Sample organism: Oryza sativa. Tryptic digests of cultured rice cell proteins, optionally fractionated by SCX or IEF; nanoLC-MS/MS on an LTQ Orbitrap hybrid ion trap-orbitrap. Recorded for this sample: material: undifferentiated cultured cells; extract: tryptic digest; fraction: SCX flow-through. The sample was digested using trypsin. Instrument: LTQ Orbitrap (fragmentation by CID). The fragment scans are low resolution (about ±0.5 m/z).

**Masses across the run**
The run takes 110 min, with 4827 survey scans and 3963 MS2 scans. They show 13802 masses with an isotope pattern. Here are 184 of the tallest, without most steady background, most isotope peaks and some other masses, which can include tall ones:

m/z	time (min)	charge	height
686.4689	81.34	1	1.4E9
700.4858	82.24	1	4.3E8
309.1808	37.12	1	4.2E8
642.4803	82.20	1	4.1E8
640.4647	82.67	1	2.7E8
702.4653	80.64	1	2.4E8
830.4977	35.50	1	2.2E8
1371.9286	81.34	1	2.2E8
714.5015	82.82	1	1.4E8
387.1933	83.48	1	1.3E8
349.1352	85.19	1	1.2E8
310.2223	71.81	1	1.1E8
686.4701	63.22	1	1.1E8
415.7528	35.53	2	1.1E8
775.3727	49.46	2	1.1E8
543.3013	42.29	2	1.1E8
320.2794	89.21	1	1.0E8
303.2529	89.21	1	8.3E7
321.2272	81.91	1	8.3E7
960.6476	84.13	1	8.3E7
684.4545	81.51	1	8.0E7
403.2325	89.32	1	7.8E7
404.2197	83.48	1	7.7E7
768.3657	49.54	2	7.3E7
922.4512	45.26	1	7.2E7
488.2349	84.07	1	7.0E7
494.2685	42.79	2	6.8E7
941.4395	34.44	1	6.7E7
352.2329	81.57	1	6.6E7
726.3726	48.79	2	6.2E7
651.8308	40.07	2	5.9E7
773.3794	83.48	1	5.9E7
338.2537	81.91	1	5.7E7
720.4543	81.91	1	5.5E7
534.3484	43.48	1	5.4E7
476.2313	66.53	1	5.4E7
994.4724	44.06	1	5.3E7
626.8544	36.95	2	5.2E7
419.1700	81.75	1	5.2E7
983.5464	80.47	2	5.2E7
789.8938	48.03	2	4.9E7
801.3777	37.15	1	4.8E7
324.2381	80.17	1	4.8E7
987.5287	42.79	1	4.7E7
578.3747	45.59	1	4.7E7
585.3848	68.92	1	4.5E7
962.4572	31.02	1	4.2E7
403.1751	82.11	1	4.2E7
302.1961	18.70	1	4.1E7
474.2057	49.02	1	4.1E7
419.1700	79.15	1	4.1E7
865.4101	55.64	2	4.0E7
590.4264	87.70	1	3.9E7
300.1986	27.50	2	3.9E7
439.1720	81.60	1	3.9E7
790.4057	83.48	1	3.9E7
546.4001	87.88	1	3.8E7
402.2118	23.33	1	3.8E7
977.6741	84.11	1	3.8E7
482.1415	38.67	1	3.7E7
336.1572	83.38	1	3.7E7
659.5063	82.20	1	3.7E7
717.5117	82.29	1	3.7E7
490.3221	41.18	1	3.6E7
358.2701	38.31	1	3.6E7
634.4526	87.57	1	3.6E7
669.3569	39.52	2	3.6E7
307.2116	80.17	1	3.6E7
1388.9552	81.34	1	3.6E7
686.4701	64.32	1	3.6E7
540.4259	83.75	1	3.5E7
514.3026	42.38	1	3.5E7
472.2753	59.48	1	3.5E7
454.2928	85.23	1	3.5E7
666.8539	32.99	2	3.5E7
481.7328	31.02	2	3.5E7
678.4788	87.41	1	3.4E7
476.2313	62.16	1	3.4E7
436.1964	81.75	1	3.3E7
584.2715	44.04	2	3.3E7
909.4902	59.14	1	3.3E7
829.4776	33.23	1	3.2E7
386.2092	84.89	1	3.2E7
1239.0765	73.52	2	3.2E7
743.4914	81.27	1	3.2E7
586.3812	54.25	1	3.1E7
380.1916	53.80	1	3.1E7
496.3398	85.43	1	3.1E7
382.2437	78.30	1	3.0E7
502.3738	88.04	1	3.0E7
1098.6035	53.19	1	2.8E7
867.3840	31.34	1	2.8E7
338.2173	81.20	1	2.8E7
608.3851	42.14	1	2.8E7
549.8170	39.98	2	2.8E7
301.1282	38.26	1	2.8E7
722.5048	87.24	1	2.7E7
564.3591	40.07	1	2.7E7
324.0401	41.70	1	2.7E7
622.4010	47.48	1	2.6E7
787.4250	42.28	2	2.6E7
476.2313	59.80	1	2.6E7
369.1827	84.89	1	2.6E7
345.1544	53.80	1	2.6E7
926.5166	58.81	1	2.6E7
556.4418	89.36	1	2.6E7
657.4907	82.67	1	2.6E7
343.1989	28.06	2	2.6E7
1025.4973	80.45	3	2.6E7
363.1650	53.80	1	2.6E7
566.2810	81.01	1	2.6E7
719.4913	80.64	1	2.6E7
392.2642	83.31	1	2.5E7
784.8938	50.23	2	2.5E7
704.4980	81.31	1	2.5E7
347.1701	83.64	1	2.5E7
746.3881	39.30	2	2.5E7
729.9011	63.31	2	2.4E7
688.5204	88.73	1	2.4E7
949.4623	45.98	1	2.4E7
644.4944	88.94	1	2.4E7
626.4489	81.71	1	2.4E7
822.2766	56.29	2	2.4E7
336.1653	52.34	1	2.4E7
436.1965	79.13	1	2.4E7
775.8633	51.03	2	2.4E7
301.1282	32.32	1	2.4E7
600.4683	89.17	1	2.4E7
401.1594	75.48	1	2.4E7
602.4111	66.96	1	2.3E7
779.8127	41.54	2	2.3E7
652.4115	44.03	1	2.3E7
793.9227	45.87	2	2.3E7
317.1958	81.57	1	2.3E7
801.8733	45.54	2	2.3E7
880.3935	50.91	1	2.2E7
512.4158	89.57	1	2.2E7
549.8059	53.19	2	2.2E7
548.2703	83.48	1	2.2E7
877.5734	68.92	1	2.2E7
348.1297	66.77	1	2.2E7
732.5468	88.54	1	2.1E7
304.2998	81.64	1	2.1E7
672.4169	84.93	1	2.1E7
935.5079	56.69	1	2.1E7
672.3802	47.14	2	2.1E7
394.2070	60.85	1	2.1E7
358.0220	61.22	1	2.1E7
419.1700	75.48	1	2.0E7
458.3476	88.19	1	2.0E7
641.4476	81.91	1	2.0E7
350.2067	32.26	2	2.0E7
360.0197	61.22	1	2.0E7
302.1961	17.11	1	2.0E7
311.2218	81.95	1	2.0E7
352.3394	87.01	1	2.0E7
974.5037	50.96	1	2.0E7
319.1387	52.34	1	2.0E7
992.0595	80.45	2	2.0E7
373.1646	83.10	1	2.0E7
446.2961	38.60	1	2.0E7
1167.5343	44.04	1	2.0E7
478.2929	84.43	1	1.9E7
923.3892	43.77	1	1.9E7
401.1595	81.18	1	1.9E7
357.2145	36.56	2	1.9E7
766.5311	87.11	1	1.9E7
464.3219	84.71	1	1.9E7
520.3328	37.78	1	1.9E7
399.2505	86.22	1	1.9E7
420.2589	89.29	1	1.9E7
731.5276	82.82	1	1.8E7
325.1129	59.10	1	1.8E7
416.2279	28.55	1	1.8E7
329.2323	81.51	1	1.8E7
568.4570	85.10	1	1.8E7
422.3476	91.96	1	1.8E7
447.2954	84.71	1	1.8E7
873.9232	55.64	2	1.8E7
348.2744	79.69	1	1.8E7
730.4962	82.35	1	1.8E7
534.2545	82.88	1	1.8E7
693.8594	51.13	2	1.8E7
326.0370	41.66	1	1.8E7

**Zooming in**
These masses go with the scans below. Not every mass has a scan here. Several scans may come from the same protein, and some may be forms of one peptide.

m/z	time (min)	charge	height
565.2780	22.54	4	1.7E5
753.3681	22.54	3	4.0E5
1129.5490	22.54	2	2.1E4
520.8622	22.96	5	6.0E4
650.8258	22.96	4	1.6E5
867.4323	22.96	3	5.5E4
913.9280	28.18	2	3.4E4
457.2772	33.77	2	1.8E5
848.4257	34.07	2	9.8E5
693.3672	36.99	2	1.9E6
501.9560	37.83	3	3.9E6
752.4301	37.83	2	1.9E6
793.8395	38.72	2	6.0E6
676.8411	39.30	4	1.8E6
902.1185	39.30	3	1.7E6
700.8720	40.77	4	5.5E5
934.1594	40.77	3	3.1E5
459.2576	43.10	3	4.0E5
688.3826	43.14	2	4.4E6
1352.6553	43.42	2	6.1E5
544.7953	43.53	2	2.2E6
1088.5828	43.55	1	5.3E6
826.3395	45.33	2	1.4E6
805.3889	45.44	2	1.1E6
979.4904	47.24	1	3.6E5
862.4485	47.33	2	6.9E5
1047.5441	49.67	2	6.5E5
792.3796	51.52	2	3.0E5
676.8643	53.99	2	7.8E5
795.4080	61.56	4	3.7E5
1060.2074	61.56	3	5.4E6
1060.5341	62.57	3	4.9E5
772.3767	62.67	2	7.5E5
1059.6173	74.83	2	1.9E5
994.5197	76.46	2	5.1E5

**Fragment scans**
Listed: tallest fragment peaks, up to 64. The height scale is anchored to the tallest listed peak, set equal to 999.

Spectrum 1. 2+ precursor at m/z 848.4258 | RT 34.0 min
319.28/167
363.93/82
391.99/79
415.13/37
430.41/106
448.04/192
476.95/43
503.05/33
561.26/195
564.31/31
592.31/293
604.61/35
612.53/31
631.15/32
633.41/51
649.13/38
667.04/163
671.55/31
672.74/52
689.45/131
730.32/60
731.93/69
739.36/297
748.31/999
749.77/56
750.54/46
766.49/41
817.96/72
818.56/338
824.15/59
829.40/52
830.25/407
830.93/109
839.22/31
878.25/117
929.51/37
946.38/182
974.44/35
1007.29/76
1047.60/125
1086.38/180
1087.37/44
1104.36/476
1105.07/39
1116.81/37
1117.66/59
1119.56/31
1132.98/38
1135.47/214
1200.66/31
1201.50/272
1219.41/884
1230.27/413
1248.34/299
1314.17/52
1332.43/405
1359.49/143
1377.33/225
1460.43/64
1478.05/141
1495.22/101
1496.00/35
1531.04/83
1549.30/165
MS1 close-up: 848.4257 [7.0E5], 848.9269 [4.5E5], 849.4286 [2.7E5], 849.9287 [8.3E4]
Peak annotations: 319.28 y3 +TAK | 448.04 y4 +E | 561.26 y5 +I | 689.45 y6 +Q | 818.56 y7 +E | 946.38 y8 +Q | 1047.60 y9 +T | 1104.36 y10 +G | 1219.41 y11 +D | 1332.43 y12 +I | 667.04 y12++ | 748.31 y13++ +Y | 363.93 b3 +TVY | 476.95 b4 +I | 592.31 b5 +D | 649.13 b6 +G | 878.25 b8 +TQ | 1007.29 b9 +E | 1135.47 b10 +Q | 1248.34 b11 +I | 1377.33 b12 +E | 1086.38 y10-H2O | 1201.50 y11-H2O | 739.36 y13-H2O++ | 631.15 b6-H2O | 1359.49 b12-H2O | 1460.43 b13-H2O | 564.31 a5 | 839.22 parent-H2O++
Candidates, best first: {"TVYIDGTQEQIETAK": 0.99}

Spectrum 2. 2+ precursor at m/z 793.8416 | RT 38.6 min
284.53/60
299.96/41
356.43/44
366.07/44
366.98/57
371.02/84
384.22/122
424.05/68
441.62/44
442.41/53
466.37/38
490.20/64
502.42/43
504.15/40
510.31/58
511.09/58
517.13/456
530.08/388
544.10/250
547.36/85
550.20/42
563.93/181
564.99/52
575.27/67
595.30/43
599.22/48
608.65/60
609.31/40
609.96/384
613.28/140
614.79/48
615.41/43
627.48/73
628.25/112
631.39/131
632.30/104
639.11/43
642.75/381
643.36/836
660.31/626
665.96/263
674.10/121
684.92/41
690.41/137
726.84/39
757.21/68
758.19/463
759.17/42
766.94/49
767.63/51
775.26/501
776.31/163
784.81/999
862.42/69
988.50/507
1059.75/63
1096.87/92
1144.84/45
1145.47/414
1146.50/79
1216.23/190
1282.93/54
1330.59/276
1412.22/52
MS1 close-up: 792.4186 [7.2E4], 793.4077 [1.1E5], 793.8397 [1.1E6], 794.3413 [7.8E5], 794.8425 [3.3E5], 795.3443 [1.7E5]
Peak annotations: 490.20 y3 +WER | 862.42 y7 | 1145.47 y10 +PGE | 1216.23 y11 +A | 299.96 b3 +(+42.01)-ADA | 371.02 b4 +A | 544.10 y4-NH3 | 615.41 y5-NH3 | 424.05 b5-H2O | 511.09 a6 | 784.81 parent-H2O++ | 1146.50 y10 13C
Candidates, best first: {"(+42.01)-ADAAAPGEDDAAWER": 0.30}

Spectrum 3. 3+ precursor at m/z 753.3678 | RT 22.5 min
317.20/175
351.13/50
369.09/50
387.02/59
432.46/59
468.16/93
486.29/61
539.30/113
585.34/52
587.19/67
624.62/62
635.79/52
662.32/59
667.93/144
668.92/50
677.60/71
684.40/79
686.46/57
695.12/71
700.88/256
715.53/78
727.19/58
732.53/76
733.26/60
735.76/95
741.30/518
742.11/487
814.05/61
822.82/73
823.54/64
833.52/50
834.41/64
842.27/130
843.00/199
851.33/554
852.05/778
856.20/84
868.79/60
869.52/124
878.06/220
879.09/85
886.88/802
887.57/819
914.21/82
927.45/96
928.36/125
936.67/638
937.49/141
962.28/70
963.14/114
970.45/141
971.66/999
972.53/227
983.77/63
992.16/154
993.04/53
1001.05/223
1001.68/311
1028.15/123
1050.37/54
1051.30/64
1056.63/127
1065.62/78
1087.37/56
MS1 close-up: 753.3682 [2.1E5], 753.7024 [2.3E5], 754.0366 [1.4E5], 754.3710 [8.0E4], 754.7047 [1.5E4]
Peak annotations: 317.20 y3 +LGK | 684.40 y6 +HDD | 741.30 y7 +G | 869.52 y8 +Q | 970.45 y9 +T | 822.82 y15++ | 851.33 y16++ +G | 886.88 y17++ +A | 936.67 y18++ +V | 1001.05 y19++ +E | 667.93 y19+++ | 700.88 y20+++ +V | 486.29 b5 | 914.21 b18++ | 971.66 b19++ +D | 1028.15 b20++ +L | 1056.63 b21++ +G | 878.06 y17-H2O++ | 927.45 y18-H2O++ | 992.16 y19-H2O++ | 369.09 b4-H2O | 468.16 b5-H2O | 539.30 b6-H2O
Candidates, best first: {"GTVEVAGTNKETTTQGHDDLGK": 0.99}

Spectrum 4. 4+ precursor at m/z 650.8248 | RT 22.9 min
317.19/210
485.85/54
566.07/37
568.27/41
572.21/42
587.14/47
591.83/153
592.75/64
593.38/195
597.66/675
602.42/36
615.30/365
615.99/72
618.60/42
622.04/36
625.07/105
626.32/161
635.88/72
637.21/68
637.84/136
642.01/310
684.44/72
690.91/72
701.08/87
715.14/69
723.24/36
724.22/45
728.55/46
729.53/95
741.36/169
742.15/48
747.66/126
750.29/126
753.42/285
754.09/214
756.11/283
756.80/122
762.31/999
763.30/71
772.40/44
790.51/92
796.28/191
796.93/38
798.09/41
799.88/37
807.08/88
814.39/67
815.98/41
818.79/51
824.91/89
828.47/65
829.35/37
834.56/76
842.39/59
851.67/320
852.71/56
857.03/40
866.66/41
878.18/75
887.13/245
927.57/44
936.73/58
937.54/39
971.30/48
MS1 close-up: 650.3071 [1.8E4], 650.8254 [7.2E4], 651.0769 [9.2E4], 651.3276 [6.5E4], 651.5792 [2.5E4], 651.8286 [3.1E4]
Compared with scan 3, the neutral mass is about 342.19 Da heavier. Shared peaks include scan 3's y3, y6, y7, y16++, y17++ and y20+++. Shifted by that mass: that scan's b5 to 828.47 (b8 here).
Peak annotations: 317.19 y3 +LGK | 684.44 y6 +HDD | 741.36 y7 +G | 772.40 y14++ | 851.67 y16++ +GT | 887.13 y17++ +A | 591.83 y17+++ | 701.08 y20+++ +VEV | 753.42 y22+++ +GT | 796.28 y23+++ +K | 729.53 b7 | 828.47 b8 +V | 815.98 b16++ | 762.31 b22+++ | 807.08 b16-H2O++ | 829.35 b8 13C
Candidates, best first: {"VDKGTVEVAGTNKETTTQGHDDLGK": 0.99}

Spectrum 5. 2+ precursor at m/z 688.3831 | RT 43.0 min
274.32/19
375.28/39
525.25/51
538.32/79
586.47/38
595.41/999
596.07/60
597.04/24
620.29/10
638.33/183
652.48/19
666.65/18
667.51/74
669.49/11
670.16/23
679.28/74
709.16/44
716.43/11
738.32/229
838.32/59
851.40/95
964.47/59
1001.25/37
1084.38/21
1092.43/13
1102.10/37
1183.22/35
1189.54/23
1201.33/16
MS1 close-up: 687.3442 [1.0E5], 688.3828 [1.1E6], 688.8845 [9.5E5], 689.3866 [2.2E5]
Peak annotations: 375.28 y3 +TVR | 538.32 y4 +Y | 667.51 y5 +E | 738.32 y6 +A | 851.40 y7 +I | 964.47 y8 +L | 1189.54 y10 +PQ | 595.41 y10++ | 525.25 b5 | 638.33 b6 +I | 709.16 b7 +A | 838.32 b8 +E | 1001.25 b9 +Y | 586.47 y10-H2O++ | 620.29 b6-H2O | 1084.38 b10-H2O | 679.28 parent-H2O++
Candidates, best first: {"VSPQLIAEYTVR": 0.99}

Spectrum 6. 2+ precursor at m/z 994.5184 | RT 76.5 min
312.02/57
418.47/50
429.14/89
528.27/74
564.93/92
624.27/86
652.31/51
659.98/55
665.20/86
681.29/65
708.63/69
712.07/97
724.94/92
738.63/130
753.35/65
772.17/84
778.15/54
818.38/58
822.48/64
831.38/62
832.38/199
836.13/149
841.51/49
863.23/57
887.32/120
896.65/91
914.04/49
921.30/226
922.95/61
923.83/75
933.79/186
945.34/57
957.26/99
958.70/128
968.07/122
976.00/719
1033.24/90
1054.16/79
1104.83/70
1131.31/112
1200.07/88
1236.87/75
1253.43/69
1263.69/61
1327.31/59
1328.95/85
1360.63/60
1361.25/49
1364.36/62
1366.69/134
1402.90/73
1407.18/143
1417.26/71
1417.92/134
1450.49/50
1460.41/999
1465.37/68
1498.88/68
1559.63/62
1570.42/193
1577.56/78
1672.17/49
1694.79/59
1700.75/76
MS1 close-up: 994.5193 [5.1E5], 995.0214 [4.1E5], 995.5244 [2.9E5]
Peak annotations: no ion series assigned
Candidates, best first: not identified

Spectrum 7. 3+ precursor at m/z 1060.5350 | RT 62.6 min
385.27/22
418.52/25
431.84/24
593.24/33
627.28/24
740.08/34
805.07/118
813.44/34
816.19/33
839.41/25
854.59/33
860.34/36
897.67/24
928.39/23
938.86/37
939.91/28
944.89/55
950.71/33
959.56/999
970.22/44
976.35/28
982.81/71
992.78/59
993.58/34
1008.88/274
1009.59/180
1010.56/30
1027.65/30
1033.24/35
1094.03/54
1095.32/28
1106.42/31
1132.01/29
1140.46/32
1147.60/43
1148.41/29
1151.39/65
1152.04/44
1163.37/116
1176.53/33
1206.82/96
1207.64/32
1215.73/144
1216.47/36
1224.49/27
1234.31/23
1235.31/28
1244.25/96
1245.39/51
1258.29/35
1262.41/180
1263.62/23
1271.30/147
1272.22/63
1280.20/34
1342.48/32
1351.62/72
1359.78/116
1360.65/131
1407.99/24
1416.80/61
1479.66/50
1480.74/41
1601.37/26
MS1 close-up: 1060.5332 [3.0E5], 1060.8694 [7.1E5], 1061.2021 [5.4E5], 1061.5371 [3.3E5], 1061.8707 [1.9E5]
Peak annotations: 813.44 y7 | 928.39 y8 +D | 1140.46 y10 +LV | 627.28 y11++ +I | 1479.66 y13 +PE | 805.07 y14++ +E | 854.59 y15++ +V | 959.56 y17++ +PI | 1008.88 y18++ +V | 1094.03 y20++ +GL | 1215.73 y22++ +EN(+0.98) | 1280.20 y23++ +Q | 1360.65 y24++ +C(+57.02) | 1416.80 y25++ +I | 1163.37 b10 | 1262.41 b11 +V | 1271.30 y23-H2O++ | 860.34 b7-H2O | 1480.74 y13 13C
Candidates, best first: {"YAIIC(+57.02)QEN(+0.98)GLVPIVEPEILVDGSHDIER": 0.85, "YAIIC(+57.02)Q(+0.98)ENGLVPIVEPEILVDGSHDIER": 0.15}
Localization is not certain.

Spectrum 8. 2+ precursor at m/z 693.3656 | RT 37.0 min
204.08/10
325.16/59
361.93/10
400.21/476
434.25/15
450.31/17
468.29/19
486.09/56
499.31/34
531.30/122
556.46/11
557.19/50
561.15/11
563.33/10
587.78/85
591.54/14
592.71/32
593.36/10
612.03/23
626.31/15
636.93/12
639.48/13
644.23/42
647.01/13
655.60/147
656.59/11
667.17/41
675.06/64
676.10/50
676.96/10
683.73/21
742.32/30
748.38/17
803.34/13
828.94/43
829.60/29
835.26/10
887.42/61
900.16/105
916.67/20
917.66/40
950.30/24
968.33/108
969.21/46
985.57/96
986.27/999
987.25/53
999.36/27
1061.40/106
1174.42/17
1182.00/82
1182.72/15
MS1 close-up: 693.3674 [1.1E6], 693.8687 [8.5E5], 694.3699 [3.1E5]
Peak annotations: 400.21 y4 | 499.31 y5 +V | 742.32 y7 +NE | 900.16 y9 +AS | 999.36 y10 +V | 486.09 b5 | 557.19 b6 +A | 644.23 b7 +S | 887.42 b9 +NE | 986.27 b10 +V | 968.33 b10-H2O | 969.21 b10-H2O 13C | 987.25 b10 13C
Candidates, best first: {"ATTLVASNEVPVQG": 0.99}

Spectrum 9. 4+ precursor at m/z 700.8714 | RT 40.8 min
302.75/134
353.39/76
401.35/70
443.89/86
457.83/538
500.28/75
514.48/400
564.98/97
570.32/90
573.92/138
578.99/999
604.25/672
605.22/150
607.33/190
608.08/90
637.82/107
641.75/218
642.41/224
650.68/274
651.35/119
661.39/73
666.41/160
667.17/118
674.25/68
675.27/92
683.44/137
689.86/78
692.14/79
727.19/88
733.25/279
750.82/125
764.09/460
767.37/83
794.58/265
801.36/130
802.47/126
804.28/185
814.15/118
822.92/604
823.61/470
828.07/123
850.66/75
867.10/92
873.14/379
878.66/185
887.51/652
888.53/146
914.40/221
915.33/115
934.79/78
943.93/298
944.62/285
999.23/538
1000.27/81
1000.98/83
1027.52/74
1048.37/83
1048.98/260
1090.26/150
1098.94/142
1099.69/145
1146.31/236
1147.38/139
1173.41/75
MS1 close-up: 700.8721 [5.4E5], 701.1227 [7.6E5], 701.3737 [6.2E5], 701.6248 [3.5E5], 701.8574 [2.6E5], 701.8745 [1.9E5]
Peak annotations: 604.25 y6 | 302.75 y6++ | 353.39 y7++ +T | 804.28 y8 +V | 1146.31 y11 +PNM | 573.92 y11++ | 637.82 y12++ +K | 750.82 y14++ +LL | 794.58 y15++ +S | 822.92 y16++ +G | 887.51 y17++ +E | 943.93 y18++ +L | 1000.98 y19++ +L | 873.14 y24+++ | 801.36 b7 | 401.35 b7++ | 914.40 b8 +L | 457.83 b8++ | 1027.52 b9 +L | 514.48 b9++ | 578.99 b10++ +E | 607.33 b11++ +G | 650.68 b12++ +S | 764.09 b14++ +LL | 828.07 b15++ +K | 999.23 b18++ +PNM | 1048.98 b19++ +V | 1098.94 b20++ +T | 733.25 b20+++ | 934.79 y18-H2O++ | 674.25 a6 | 605.22 y6 13C | 915.33 b8 13C | 1147.38 y11 13C
Candidates, best first: {"ALNEHHVLLEGSLLKPNMVTPGSESK": 0.99}

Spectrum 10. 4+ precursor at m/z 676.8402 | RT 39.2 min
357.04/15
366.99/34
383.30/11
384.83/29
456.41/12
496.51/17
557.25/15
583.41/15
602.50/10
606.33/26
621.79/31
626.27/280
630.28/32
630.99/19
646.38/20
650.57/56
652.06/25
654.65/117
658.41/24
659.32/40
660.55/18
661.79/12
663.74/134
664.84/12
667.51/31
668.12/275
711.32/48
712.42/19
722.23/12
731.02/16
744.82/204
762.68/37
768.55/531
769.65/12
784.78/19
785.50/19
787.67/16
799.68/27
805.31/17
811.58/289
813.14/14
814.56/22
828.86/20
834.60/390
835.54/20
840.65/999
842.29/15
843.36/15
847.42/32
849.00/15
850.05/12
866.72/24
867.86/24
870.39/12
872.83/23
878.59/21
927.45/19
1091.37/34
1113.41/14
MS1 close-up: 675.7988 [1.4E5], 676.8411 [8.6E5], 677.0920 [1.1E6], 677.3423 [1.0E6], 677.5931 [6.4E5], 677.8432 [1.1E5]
Peak annotations: 663.74 y13++ | 744.82 y22+++ | 768.55 y23+++ +A | 811.58 y24+++ +E | 840.65 y25+++ +S | 878.59 y26+++ +N | 834.60 y25-H2O+++ | 659.32 a7
Candidates, best first: {"ANSEATLGTYKGDAVLGEGASESLHVK": 0.90}

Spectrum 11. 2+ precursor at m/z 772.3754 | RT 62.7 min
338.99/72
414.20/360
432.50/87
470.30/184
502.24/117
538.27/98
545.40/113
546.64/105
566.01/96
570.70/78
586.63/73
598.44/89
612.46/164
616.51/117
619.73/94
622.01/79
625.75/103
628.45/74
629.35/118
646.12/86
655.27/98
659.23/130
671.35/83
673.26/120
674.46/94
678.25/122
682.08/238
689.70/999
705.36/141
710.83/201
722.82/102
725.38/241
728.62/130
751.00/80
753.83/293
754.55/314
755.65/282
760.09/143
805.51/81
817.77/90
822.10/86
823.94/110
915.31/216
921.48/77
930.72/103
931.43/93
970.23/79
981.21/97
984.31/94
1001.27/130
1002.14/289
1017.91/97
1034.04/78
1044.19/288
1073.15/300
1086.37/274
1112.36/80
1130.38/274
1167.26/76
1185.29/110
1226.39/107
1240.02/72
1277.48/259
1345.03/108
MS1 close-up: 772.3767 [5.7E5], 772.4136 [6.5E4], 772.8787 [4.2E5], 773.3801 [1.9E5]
Peak annotations: 414.20 y3 +FTF | 1086.37 y9 | 673.26 b6 | 915.31 b8 +EL | 1130.38 b10 +SQ | 1277.48 b11 +F | 655.27 b6-H2O | 984.31 b9-H2O | 1112.36 b10-H2O
Candidates, best first: {"VVC(+57.02)VSQELSQFTF": 0.99}

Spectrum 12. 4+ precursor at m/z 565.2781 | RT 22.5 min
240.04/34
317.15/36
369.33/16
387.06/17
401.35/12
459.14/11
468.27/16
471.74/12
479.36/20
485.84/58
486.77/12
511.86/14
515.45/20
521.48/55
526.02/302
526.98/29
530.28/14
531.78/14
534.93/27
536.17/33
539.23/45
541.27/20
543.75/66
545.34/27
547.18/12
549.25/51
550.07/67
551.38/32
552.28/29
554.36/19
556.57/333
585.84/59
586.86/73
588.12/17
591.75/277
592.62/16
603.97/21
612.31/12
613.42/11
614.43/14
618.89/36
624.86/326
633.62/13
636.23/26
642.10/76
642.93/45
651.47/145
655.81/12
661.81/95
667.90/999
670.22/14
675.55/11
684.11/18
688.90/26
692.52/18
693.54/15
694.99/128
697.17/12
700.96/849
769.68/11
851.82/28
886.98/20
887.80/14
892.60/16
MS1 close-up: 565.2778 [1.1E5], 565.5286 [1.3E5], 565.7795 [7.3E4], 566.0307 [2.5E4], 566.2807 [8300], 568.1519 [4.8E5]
Same neutral mass as scan 3, at another charge and at about the same time. The peaks in common include that scan's y3, y19+++ and y20+++.
Peak annotations: 317.15 y3 +LGK | 485.84 y9++ | 586.86 y11++ +TT | 651.47 y12++ +E | 591.75 y17+++ | 624.86 y18+++ +V | 667.90 y19+++ +E | 700.96 y20+++ +V | 479.36 b10++ | 543.75 b11++ +E | 661.81 y19-H2O+++ | 240.04 b3-H2O | 539.23 b6-H2O
Candidates, best first: {"GTVEVAGTNKETTTQGHDDLGK": 0.99}

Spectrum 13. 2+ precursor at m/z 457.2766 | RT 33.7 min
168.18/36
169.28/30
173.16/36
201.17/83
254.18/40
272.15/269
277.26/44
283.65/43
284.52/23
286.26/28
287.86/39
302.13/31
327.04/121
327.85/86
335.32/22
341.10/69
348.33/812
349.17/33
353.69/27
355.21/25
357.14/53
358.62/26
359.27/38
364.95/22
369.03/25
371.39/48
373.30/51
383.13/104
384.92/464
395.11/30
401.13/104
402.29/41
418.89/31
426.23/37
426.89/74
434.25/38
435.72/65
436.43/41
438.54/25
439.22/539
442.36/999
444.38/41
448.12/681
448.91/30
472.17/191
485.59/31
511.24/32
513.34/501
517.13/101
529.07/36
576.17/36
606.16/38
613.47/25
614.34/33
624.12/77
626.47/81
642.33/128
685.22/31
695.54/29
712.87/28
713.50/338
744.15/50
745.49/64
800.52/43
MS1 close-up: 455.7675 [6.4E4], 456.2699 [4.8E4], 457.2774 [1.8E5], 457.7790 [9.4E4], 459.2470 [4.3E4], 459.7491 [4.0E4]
Peak annotations: 272.15 y2 +PR | 384.92 y3 +L | 442.36 y4 +G | 513.34 y5 +A | 626.47 y6 +L | 713.50 y7 +S | 800.52 y8 +S | 201.17 b2 +LS | 401.13 b4 +SL | 472.17 b5 +A | 642.33 b7 +GL | 254.18 y2-H2O | 383.13 b4-H2O | 511.24 b6-H2O | 173.16 a2 | 448.12 parent-H2O++
Candidates, best first: {"LSSLAGLPR": 0.99}

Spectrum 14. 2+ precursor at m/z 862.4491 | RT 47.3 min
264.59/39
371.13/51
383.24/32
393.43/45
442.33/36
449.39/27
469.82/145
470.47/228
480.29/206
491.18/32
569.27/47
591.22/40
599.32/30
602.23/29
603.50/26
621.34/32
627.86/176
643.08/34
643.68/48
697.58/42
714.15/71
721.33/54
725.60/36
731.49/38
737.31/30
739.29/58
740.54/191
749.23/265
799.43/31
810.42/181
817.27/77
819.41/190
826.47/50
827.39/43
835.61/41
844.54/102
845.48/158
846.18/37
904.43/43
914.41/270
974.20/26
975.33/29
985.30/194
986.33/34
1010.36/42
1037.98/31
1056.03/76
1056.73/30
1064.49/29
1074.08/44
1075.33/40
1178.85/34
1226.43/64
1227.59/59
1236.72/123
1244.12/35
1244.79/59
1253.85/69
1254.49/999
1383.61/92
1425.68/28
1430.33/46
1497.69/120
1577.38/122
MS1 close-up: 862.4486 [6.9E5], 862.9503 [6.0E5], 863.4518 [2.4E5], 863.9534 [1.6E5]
Peak annotations: 480.29 y4 | 643.08 y5 +Y | 714.15 y6 +A | 914.41 y8 +SL | 985.30 y9 +A | 1254.49 y12 +PTA | 627.86 y12++ | 1383.61 y13 +E | 1497.69 y14 +N | 749.23 y14++ | 470.47 b4 | 739.29 b7 +PTA | 810.42 b8 +A | 1010.36 b10 +SL | 740.54 y14-H2O++ | 721.33 b7-H2O | 1064.49 b11-NH3 | 1226.43 b12-H2O | 442.33 a4 | 986.33 y9 13C
Candidates, best first: {"IINEPTAASLAYGFEK": 0.99}

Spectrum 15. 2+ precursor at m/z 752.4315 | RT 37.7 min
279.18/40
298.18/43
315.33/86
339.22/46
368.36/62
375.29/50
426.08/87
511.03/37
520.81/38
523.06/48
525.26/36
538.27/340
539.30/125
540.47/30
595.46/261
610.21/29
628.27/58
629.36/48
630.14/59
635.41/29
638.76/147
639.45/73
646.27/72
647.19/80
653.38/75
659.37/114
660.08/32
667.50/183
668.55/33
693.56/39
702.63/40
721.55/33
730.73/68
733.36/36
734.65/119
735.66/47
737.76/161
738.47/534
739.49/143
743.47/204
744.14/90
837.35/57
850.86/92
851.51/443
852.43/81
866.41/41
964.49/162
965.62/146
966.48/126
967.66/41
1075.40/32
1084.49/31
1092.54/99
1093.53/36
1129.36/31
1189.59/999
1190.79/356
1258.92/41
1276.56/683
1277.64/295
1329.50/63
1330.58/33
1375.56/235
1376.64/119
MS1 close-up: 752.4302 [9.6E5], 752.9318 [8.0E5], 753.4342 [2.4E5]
Against scan 5, this peptide measures about 128.10 Da heavier. The peaks in common include scan 5's y3, y4, y6, y7, y8, y10 and y10++. Shifted by that mass: that scan's b5 to 653.38 (b6 here), b7 to 837.35 (b8 here).
Peak annotations: 375.29 y3 +TVR | 538.27 y4 +Y | 738.47 y6 +AE | 851.51 y7 +I | 426.08 y7++ | 964.49 y8 +L | 1092.54 y9 +Q | 1189.59 y10 +P | 595.46 y10++ | 1276.56 y11 +S | 638.76 y11++ | 1375.56 y12 +V | 315.33 b3 +KVS | 653.38 b6 +PQL | 837.35 b8 +IA | 298.18 b3-NH3 | 635.41 b6-H2O | 743.47 parent-H2O++ | 744.14 parent-NH3++ | 539.30 y4 13C | 739.49 y6 13C | 852.43 y7 13C | 1093.53 y9 13C | 1277.64 y11 13C | 1376.64 y12 13C
Candidates, best first: {"KVSPQLIAEYTVR": 0.99}

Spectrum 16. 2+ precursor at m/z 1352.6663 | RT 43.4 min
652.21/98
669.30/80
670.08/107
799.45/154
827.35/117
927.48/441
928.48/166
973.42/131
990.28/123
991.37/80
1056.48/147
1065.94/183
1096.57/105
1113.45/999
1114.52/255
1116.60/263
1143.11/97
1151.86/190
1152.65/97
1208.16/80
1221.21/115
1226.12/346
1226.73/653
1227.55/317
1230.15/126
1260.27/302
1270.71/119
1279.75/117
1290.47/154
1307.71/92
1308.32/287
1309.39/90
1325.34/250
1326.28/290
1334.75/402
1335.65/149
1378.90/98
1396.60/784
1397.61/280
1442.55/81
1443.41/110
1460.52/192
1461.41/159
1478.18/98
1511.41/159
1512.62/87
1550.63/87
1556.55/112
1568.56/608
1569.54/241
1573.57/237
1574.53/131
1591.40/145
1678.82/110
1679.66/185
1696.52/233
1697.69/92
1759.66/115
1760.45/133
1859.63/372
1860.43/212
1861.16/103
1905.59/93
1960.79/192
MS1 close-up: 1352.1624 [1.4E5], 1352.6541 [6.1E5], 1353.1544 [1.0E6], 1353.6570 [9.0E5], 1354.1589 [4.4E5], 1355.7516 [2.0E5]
Peak annotations: 799.45 y7 | 927.48 y9 +GA | 1056.48 y10 +E | 1113.45 y11 +G | 1226.73 y12 +L | 1325.34 y13 +V | 1396.60 y14 +A | 1511.41 y15 +D | 1568.56 y16 +G | 1696.52 y17 +Q | 1859.63 y18 +Y | 1960.79 y19 +T | 1065.94 y21++ +LG | 1116.60 y22++ +T | 1151.86 y23++ +A | 1260.27 y25++ +SE | 1308.32 b13 | 1591.40 b16 +AVL | 1905.59 b20 | 1550.63 y16-H2O | 1679.66 y17-NH3 | 669.30 b7-H2O | 670.08 b7-NH3 | 827.35 b9-H2O | 990.28 b10-H2O | 1290.47 b13-H2O | 1460.52 b15-H2O | 1573.57 b16-H2O | 1759.66 b18-H2O | 928.48 y9 13C | 1114.52 y11 13C | 1227.55 y12 13C | 1309.39 b13 13C | 1397.61 y14 13C | 1461.41 b15-H2O 13C | 1569.54 y16 13C | 1697.69 y17 13C | 1860.43 y18 13C
Candidates, best first: {"ANSEATLGTYQGDAVLGEGASESLHVK": 0.70, "ANSEATLGTYKGDAVLGEGASESLHVK": 0.15}
Another sequence also explains some of the peaks.

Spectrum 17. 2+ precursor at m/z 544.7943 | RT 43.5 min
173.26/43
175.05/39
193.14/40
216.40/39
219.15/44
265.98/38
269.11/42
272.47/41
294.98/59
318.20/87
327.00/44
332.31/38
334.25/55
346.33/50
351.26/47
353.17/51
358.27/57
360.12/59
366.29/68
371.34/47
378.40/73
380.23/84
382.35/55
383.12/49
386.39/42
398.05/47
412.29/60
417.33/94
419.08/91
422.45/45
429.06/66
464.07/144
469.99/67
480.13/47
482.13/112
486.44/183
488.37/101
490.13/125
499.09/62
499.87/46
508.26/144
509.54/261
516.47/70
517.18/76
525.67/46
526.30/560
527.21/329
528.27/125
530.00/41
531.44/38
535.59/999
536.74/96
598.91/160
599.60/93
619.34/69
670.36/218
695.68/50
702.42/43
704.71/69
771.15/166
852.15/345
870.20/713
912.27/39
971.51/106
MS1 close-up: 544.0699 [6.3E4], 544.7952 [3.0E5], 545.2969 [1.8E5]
Peak annotations: 219.15 y2 +TV | 318.20 y3 +V | 419.08 y4 +T | 490.13 y5 +A | 469.99 b4 | 670.36 b6 +EA | 771.15 b7 +T | 870.20 b8 +V | 971.51 b9 +T | 535.59 parent-H2O++
Candidates, best first: {"LQDIEATVTV": 0.99}

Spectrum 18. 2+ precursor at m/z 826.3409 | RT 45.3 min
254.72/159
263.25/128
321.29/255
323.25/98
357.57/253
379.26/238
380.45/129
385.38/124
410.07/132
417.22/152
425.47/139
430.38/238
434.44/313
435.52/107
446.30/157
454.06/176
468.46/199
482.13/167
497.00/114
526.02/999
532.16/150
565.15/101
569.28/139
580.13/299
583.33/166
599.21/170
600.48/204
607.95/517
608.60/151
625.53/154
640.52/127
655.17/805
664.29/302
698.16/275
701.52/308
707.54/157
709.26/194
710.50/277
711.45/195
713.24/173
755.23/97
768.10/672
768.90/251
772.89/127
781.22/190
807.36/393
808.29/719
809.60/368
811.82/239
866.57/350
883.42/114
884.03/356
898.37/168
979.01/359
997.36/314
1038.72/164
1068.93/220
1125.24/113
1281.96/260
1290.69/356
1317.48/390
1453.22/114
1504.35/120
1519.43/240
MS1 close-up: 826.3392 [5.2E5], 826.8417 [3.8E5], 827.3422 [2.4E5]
Peak annotations: 583.33 y5 | 698.16 y6 +D | 884.03 y8 +DA | 997.36 y9 +I | 655.17 b7 | 768.10 b8 +I | 883.42 b9 +D | 1317.48 b13 | 1519.43 b15 +DS | 565.15 y5-H2O
Candidates, best first: {"GPNDGDVIDADFTDSN": 0.85}

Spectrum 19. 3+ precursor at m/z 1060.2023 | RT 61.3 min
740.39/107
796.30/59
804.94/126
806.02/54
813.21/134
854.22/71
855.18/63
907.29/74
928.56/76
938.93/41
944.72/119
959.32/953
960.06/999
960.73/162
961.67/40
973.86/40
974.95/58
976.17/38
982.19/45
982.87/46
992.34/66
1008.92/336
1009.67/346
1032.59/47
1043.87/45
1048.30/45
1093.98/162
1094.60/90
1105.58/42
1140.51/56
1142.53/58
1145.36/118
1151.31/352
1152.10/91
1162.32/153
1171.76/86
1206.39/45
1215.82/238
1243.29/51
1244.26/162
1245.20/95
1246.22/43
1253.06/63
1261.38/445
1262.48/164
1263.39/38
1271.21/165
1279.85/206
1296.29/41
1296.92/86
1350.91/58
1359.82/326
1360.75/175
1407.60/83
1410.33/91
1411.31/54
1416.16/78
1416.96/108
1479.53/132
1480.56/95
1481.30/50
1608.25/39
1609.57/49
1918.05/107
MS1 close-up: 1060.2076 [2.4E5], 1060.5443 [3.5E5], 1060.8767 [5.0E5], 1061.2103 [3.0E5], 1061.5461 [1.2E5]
Against scan 7, this peptide measures about 1.00 Da lighter. Shared peaks include scan 7's y13, y14++, y15++, y17++, y18++, y20++, y22++ and y23++.
Peak annotations: 813.21 y7 | 1140.51 y10 +LVD | 1479.53 y13 +PEI | 740.39 y13++ | 804.94 y14++ +E | 854.22 y15++ +V | 1918.05 y17 +PI | 959.32 y17++ | 1008.92 y18++ +V | 1093.98 y20++ +GL | 1151.31 y21++ +N | 1215.82 y22++ +E | 1279.85 y23++ +Q | 1359.82 y24++ +C(+57.02) | 1416.16 y25++ +I | 944.72 y25+++ | 982.19 y26+++ +I | 992.34 b8 | 1162.32 b10 +GL | 1261.38 b11 +V | 1145.36 b10-NH3 | 1407.60 y25-NH3++ or y25-H2O++ | 1262.48 b11 13C | 1480.56 y13 13C
Candidates, best first: {"YAIIC(+57.02)QENGLVPIVEPEILVDGSHDIER": 0.90}

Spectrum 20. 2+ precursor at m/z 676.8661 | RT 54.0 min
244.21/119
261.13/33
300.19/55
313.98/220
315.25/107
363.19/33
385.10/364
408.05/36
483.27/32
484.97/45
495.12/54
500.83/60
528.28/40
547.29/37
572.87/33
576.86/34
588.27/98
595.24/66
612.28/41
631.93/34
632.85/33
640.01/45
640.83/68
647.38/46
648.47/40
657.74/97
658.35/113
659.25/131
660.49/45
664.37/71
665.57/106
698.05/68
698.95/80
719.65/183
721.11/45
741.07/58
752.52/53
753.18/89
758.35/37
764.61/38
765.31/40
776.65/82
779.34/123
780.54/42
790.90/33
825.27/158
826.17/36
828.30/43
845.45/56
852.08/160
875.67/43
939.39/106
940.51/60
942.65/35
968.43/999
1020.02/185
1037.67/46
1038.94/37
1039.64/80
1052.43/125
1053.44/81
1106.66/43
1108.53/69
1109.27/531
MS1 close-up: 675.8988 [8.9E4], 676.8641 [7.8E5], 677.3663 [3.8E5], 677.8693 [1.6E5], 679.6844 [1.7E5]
Peak annotations: 244.21 y2 +PK | 315.25 y3 +A | 588.27 y5 +SW | 758.35 y7 +GL | 968.43 y9 +PI | 1039.64 y10 +A | 313.98 b3 +(+42.01)-AEA | 385.10 b4 +A | 595.24 b6 +PI | 765.31 b8 +GL | 1109.27 b11 +SWA | 483.27 y4-H2O
Candidates, best first: {"(+42.01)-AEAAPIGLSWAPK": 0.85}

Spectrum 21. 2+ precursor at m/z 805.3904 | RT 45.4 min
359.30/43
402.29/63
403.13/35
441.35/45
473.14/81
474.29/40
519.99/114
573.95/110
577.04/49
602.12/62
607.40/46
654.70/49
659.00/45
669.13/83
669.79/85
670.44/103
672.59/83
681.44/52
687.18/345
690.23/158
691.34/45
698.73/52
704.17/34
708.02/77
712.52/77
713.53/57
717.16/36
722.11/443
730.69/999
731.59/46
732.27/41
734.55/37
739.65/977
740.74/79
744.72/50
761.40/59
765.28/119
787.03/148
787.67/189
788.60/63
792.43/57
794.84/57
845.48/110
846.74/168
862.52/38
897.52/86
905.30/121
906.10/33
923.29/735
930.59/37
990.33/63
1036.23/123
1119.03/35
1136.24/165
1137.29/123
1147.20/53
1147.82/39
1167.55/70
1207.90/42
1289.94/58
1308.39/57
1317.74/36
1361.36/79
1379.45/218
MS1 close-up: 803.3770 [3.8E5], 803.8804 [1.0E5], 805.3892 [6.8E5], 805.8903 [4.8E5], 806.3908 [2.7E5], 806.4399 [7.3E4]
Peak annotations: 602.12 y6 | 765.28 y7 +Y | 923.29 y9 +GT | 1036.23 y10 +L | 473.14 b5 | 573.95 b6 +T | 687.18 b7 +L | 845.48 b9 +GT | 1136.24 b11 +YQ | 1308.39 b13 +GD | 1379.45 b14 +A | 905.30 y9-H2O | 669.13 b7-H2O | 990.33 b10-H2O | 1361.36 b14-H2O | 906.10 y9-H2O 13C
Candidates, best first: {"ANSEATLGTYQGDAVL": 0.99}

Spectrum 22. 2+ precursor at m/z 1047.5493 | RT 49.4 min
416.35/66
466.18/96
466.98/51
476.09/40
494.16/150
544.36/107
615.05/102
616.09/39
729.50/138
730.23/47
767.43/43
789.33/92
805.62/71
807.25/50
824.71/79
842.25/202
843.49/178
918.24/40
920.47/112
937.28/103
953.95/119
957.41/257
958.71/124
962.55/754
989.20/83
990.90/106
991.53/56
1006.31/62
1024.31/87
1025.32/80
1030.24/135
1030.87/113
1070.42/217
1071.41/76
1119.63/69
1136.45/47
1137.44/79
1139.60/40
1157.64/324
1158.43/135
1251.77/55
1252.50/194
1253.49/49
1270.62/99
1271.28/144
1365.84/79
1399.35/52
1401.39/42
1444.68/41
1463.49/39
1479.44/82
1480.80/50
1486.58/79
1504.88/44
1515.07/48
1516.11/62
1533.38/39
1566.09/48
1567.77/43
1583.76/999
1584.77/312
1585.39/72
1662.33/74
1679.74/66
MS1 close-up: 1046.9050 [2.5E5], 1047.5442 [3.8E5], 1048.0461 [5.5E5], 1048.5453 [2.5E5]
Peak annotations: 416.35 y4 | 544.36 y5 +Q | 615.05 y6 +A | 729.50 y7 +N | 842.25 y8 +L | 957.41 y9 +D | 1070.42 y10 +I | 1157.64 y11 +S | 1270.62 y12 +L | 1486.58 y14 +SQ(+0.98) | 1583.76 y15 +P | 962.55 y18++ +PNE | 990.90 y19++ +G | 937.28 b9 | 1024.31 b10 +S | 1137.44 b11 +I | 1252.50 b12 +D | 1365.84 b13 +L | 1479.44 b14 +N | 1139.60 y11-H2O | 494.16 b5-NH3 | 807.25 b8-NH3 | 920.47 b9-NH3 | 1006.31 b10-H2O | 1119.63 b11-H2O | 616.09 y6 13C | 1071.41 y10 13C | 1584.77 y15 13C
Candidates, best first: {"IGPNEPSQ(+0.98)LSIDLNAQGLAR": 0.95}

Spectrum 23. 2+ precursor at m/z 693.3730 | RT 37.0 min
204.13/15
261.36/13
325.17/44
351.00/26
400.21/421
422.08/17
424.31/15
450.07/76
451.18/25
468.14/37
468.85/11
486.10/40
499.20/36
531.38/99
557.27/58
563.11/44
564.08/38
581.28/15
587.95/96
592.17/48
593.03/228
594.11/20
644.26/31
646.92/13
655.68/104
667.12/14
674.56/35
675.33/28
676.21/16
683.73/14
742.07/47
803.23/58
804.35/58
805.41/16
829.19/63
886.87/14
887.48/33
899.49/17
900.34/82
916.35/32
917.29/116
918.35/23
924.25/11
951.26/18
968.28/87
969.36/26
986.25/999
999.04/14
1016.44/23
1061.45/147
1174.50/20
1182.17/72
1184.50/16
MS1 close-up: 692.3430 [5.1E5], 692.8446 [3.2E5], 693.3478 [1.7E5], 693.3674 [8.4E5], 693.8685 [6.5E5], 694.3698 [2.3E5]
Same precursor as scan 8 and at about the same time. The peaks in common include that scan's b6, b7, b9, b10, y4, y5, y7 and y9.
Peak annotations: 400.21 y4 | 499.20 y5 +V | 742.07 y7 +NE | 829.19 y8 +S | 900.34 y9 +A | 486.10 b5 | 557.27 b6 +A | 644.26 b7 +S | 887.48 b9 +NE | 986.25 b10 +V | 468.14 b5-H2O | 968.28 b10-H2O
Candidates, best first: {"ATTLVASNEVPVQG": 0.90}

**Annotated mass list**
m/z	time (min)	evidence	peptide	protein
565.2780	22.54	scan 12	GTVEVAGTNKETTTQGHDDLGK	FBA3
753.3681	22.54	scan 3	GTVEVAGTNKETTTQGHDDLGK	FBA3
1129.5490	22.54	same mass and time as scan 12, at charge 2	GTVEVAGTNKETTTQGHDDLGK	FBA3
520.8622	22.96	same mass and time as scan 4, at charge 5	VDKGTVEVAGTNKETTTQGHDDLGK	FBA3
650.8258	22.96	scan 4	VDKGTVEVAGTNKETTTQGHDDLGK	FBA3
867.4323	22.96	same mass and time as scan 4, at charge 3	VDKGTVEVAGTNKETTTQGHDDLGK	FBA3
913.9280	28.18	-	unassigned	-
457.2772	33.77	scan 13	LSSLAGLPR	Os03g0668900
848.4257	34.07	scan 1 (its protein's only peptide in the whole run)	TVYIDGTQEQIETAK	K Homology domain-containing protein (B9F4C9) (rests on one peptide)
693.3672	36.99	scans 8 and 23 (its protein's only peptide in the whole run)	ATTLVASNEVPVQG	Os11g0571900 protein (Q2R2B9) (rests on one peptide)
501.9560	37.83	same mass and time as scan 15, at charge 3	KVSPQLIAEYTVR	FBA3
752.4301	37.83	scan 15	KVSPQLIAEYTVR	FBA3
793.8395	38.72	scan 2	(+42.01)-ADAAAPGEDDAAWER (only a guess)	Os03g0668900, if the peptide is right
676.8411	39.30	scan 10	ANSEATLGTYKGDAVLGEGASESLHVK	FBA1
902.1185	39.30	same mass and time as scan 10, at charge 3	ANSEATLGTYKGDAVLGEGASESLHVK	FBA1
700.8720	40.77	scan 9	ALNEHHVLLEGSLLKPNMVTPGSESK	FBA3
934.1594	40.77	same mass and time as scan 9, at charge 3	ALNEHHVLLEGSLLKPNMVTPGSESK	FBA3
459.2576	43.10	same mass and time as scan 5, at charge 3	VSPQLIAEYTVR	FBA3
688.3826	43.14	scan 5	VSPQLIAEYTVR	FBA3
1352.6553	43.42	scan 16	ANSEATLGTYQGDAVLGEGASESLHVK (uncertain)	FBA3, if the peptide is right
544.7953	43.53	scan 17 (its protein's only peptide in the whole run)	LQDIEATVTV	HDH (rests on one peptide)
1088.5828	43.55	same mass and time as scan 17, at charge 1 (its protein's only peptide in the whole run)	LQDIEATVTV	HDH (rests on one peptide)
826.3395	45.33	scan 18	GPNDGDVIDADFTDSN	Uncharacterized protein (B9GCK4)
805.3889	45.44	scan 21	ANSEATLGTYQGDAVL	FBA3
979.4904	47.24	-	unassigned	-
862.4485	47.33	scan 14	IINEPTAASLAYGFEK	Uncharacterized protein (B9GCK4)
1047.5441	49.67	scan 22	IGPNEPSQ(+0.98)LSIDLNAQGLAR	FBA3
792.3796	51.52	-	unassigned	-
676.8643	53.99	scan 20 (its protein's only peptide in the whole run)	(+42.01)-AEAAPIGLSWAPK	Acidic 82 kDa protein-like (Q0DXW0) (rests on one peptide)
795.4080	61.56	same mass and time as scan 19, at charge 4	YAIIC(+57.02)QENGLVPIVEPEILVDGSHDIER	FBA3
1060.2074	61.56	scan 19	YAIIC(+57.02)QENGLVPIVEPEILVDGSHDIER	FBA3
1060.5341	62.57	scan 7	YAIIC(+57.02)QEN(+0.98)GLVPIVEPEILVDGSHDIER (site uncertain)	FBA3
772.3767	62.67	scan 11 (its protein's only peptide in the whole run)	VVC(+57.02)VSQELSQFTF	Enoyl reductase (ER) domain-containing protein (A3A0F1) (rests on one peptide)
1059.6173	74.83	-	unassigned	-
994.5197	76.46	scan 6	unassigned	-

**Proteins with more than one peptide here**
- Scans 3, 4, 5, 7, 9, 12, 15, 19, 21 and 22: 8 peptides of Fructose-bisphosphate aldolase 3, cytoplasmic (FBA3, Q5N725). These scans cover residues 104-128, 149-196, 211-249 and 328-343 of its 358 residues. Scan 16 may belong here too.
- Scans 14 and 18: 2 peptides of Uncharacterized protein (OsJ_35701, B9GCK4). These scans cover residues 227-242 and 700-715 of its 715 residues.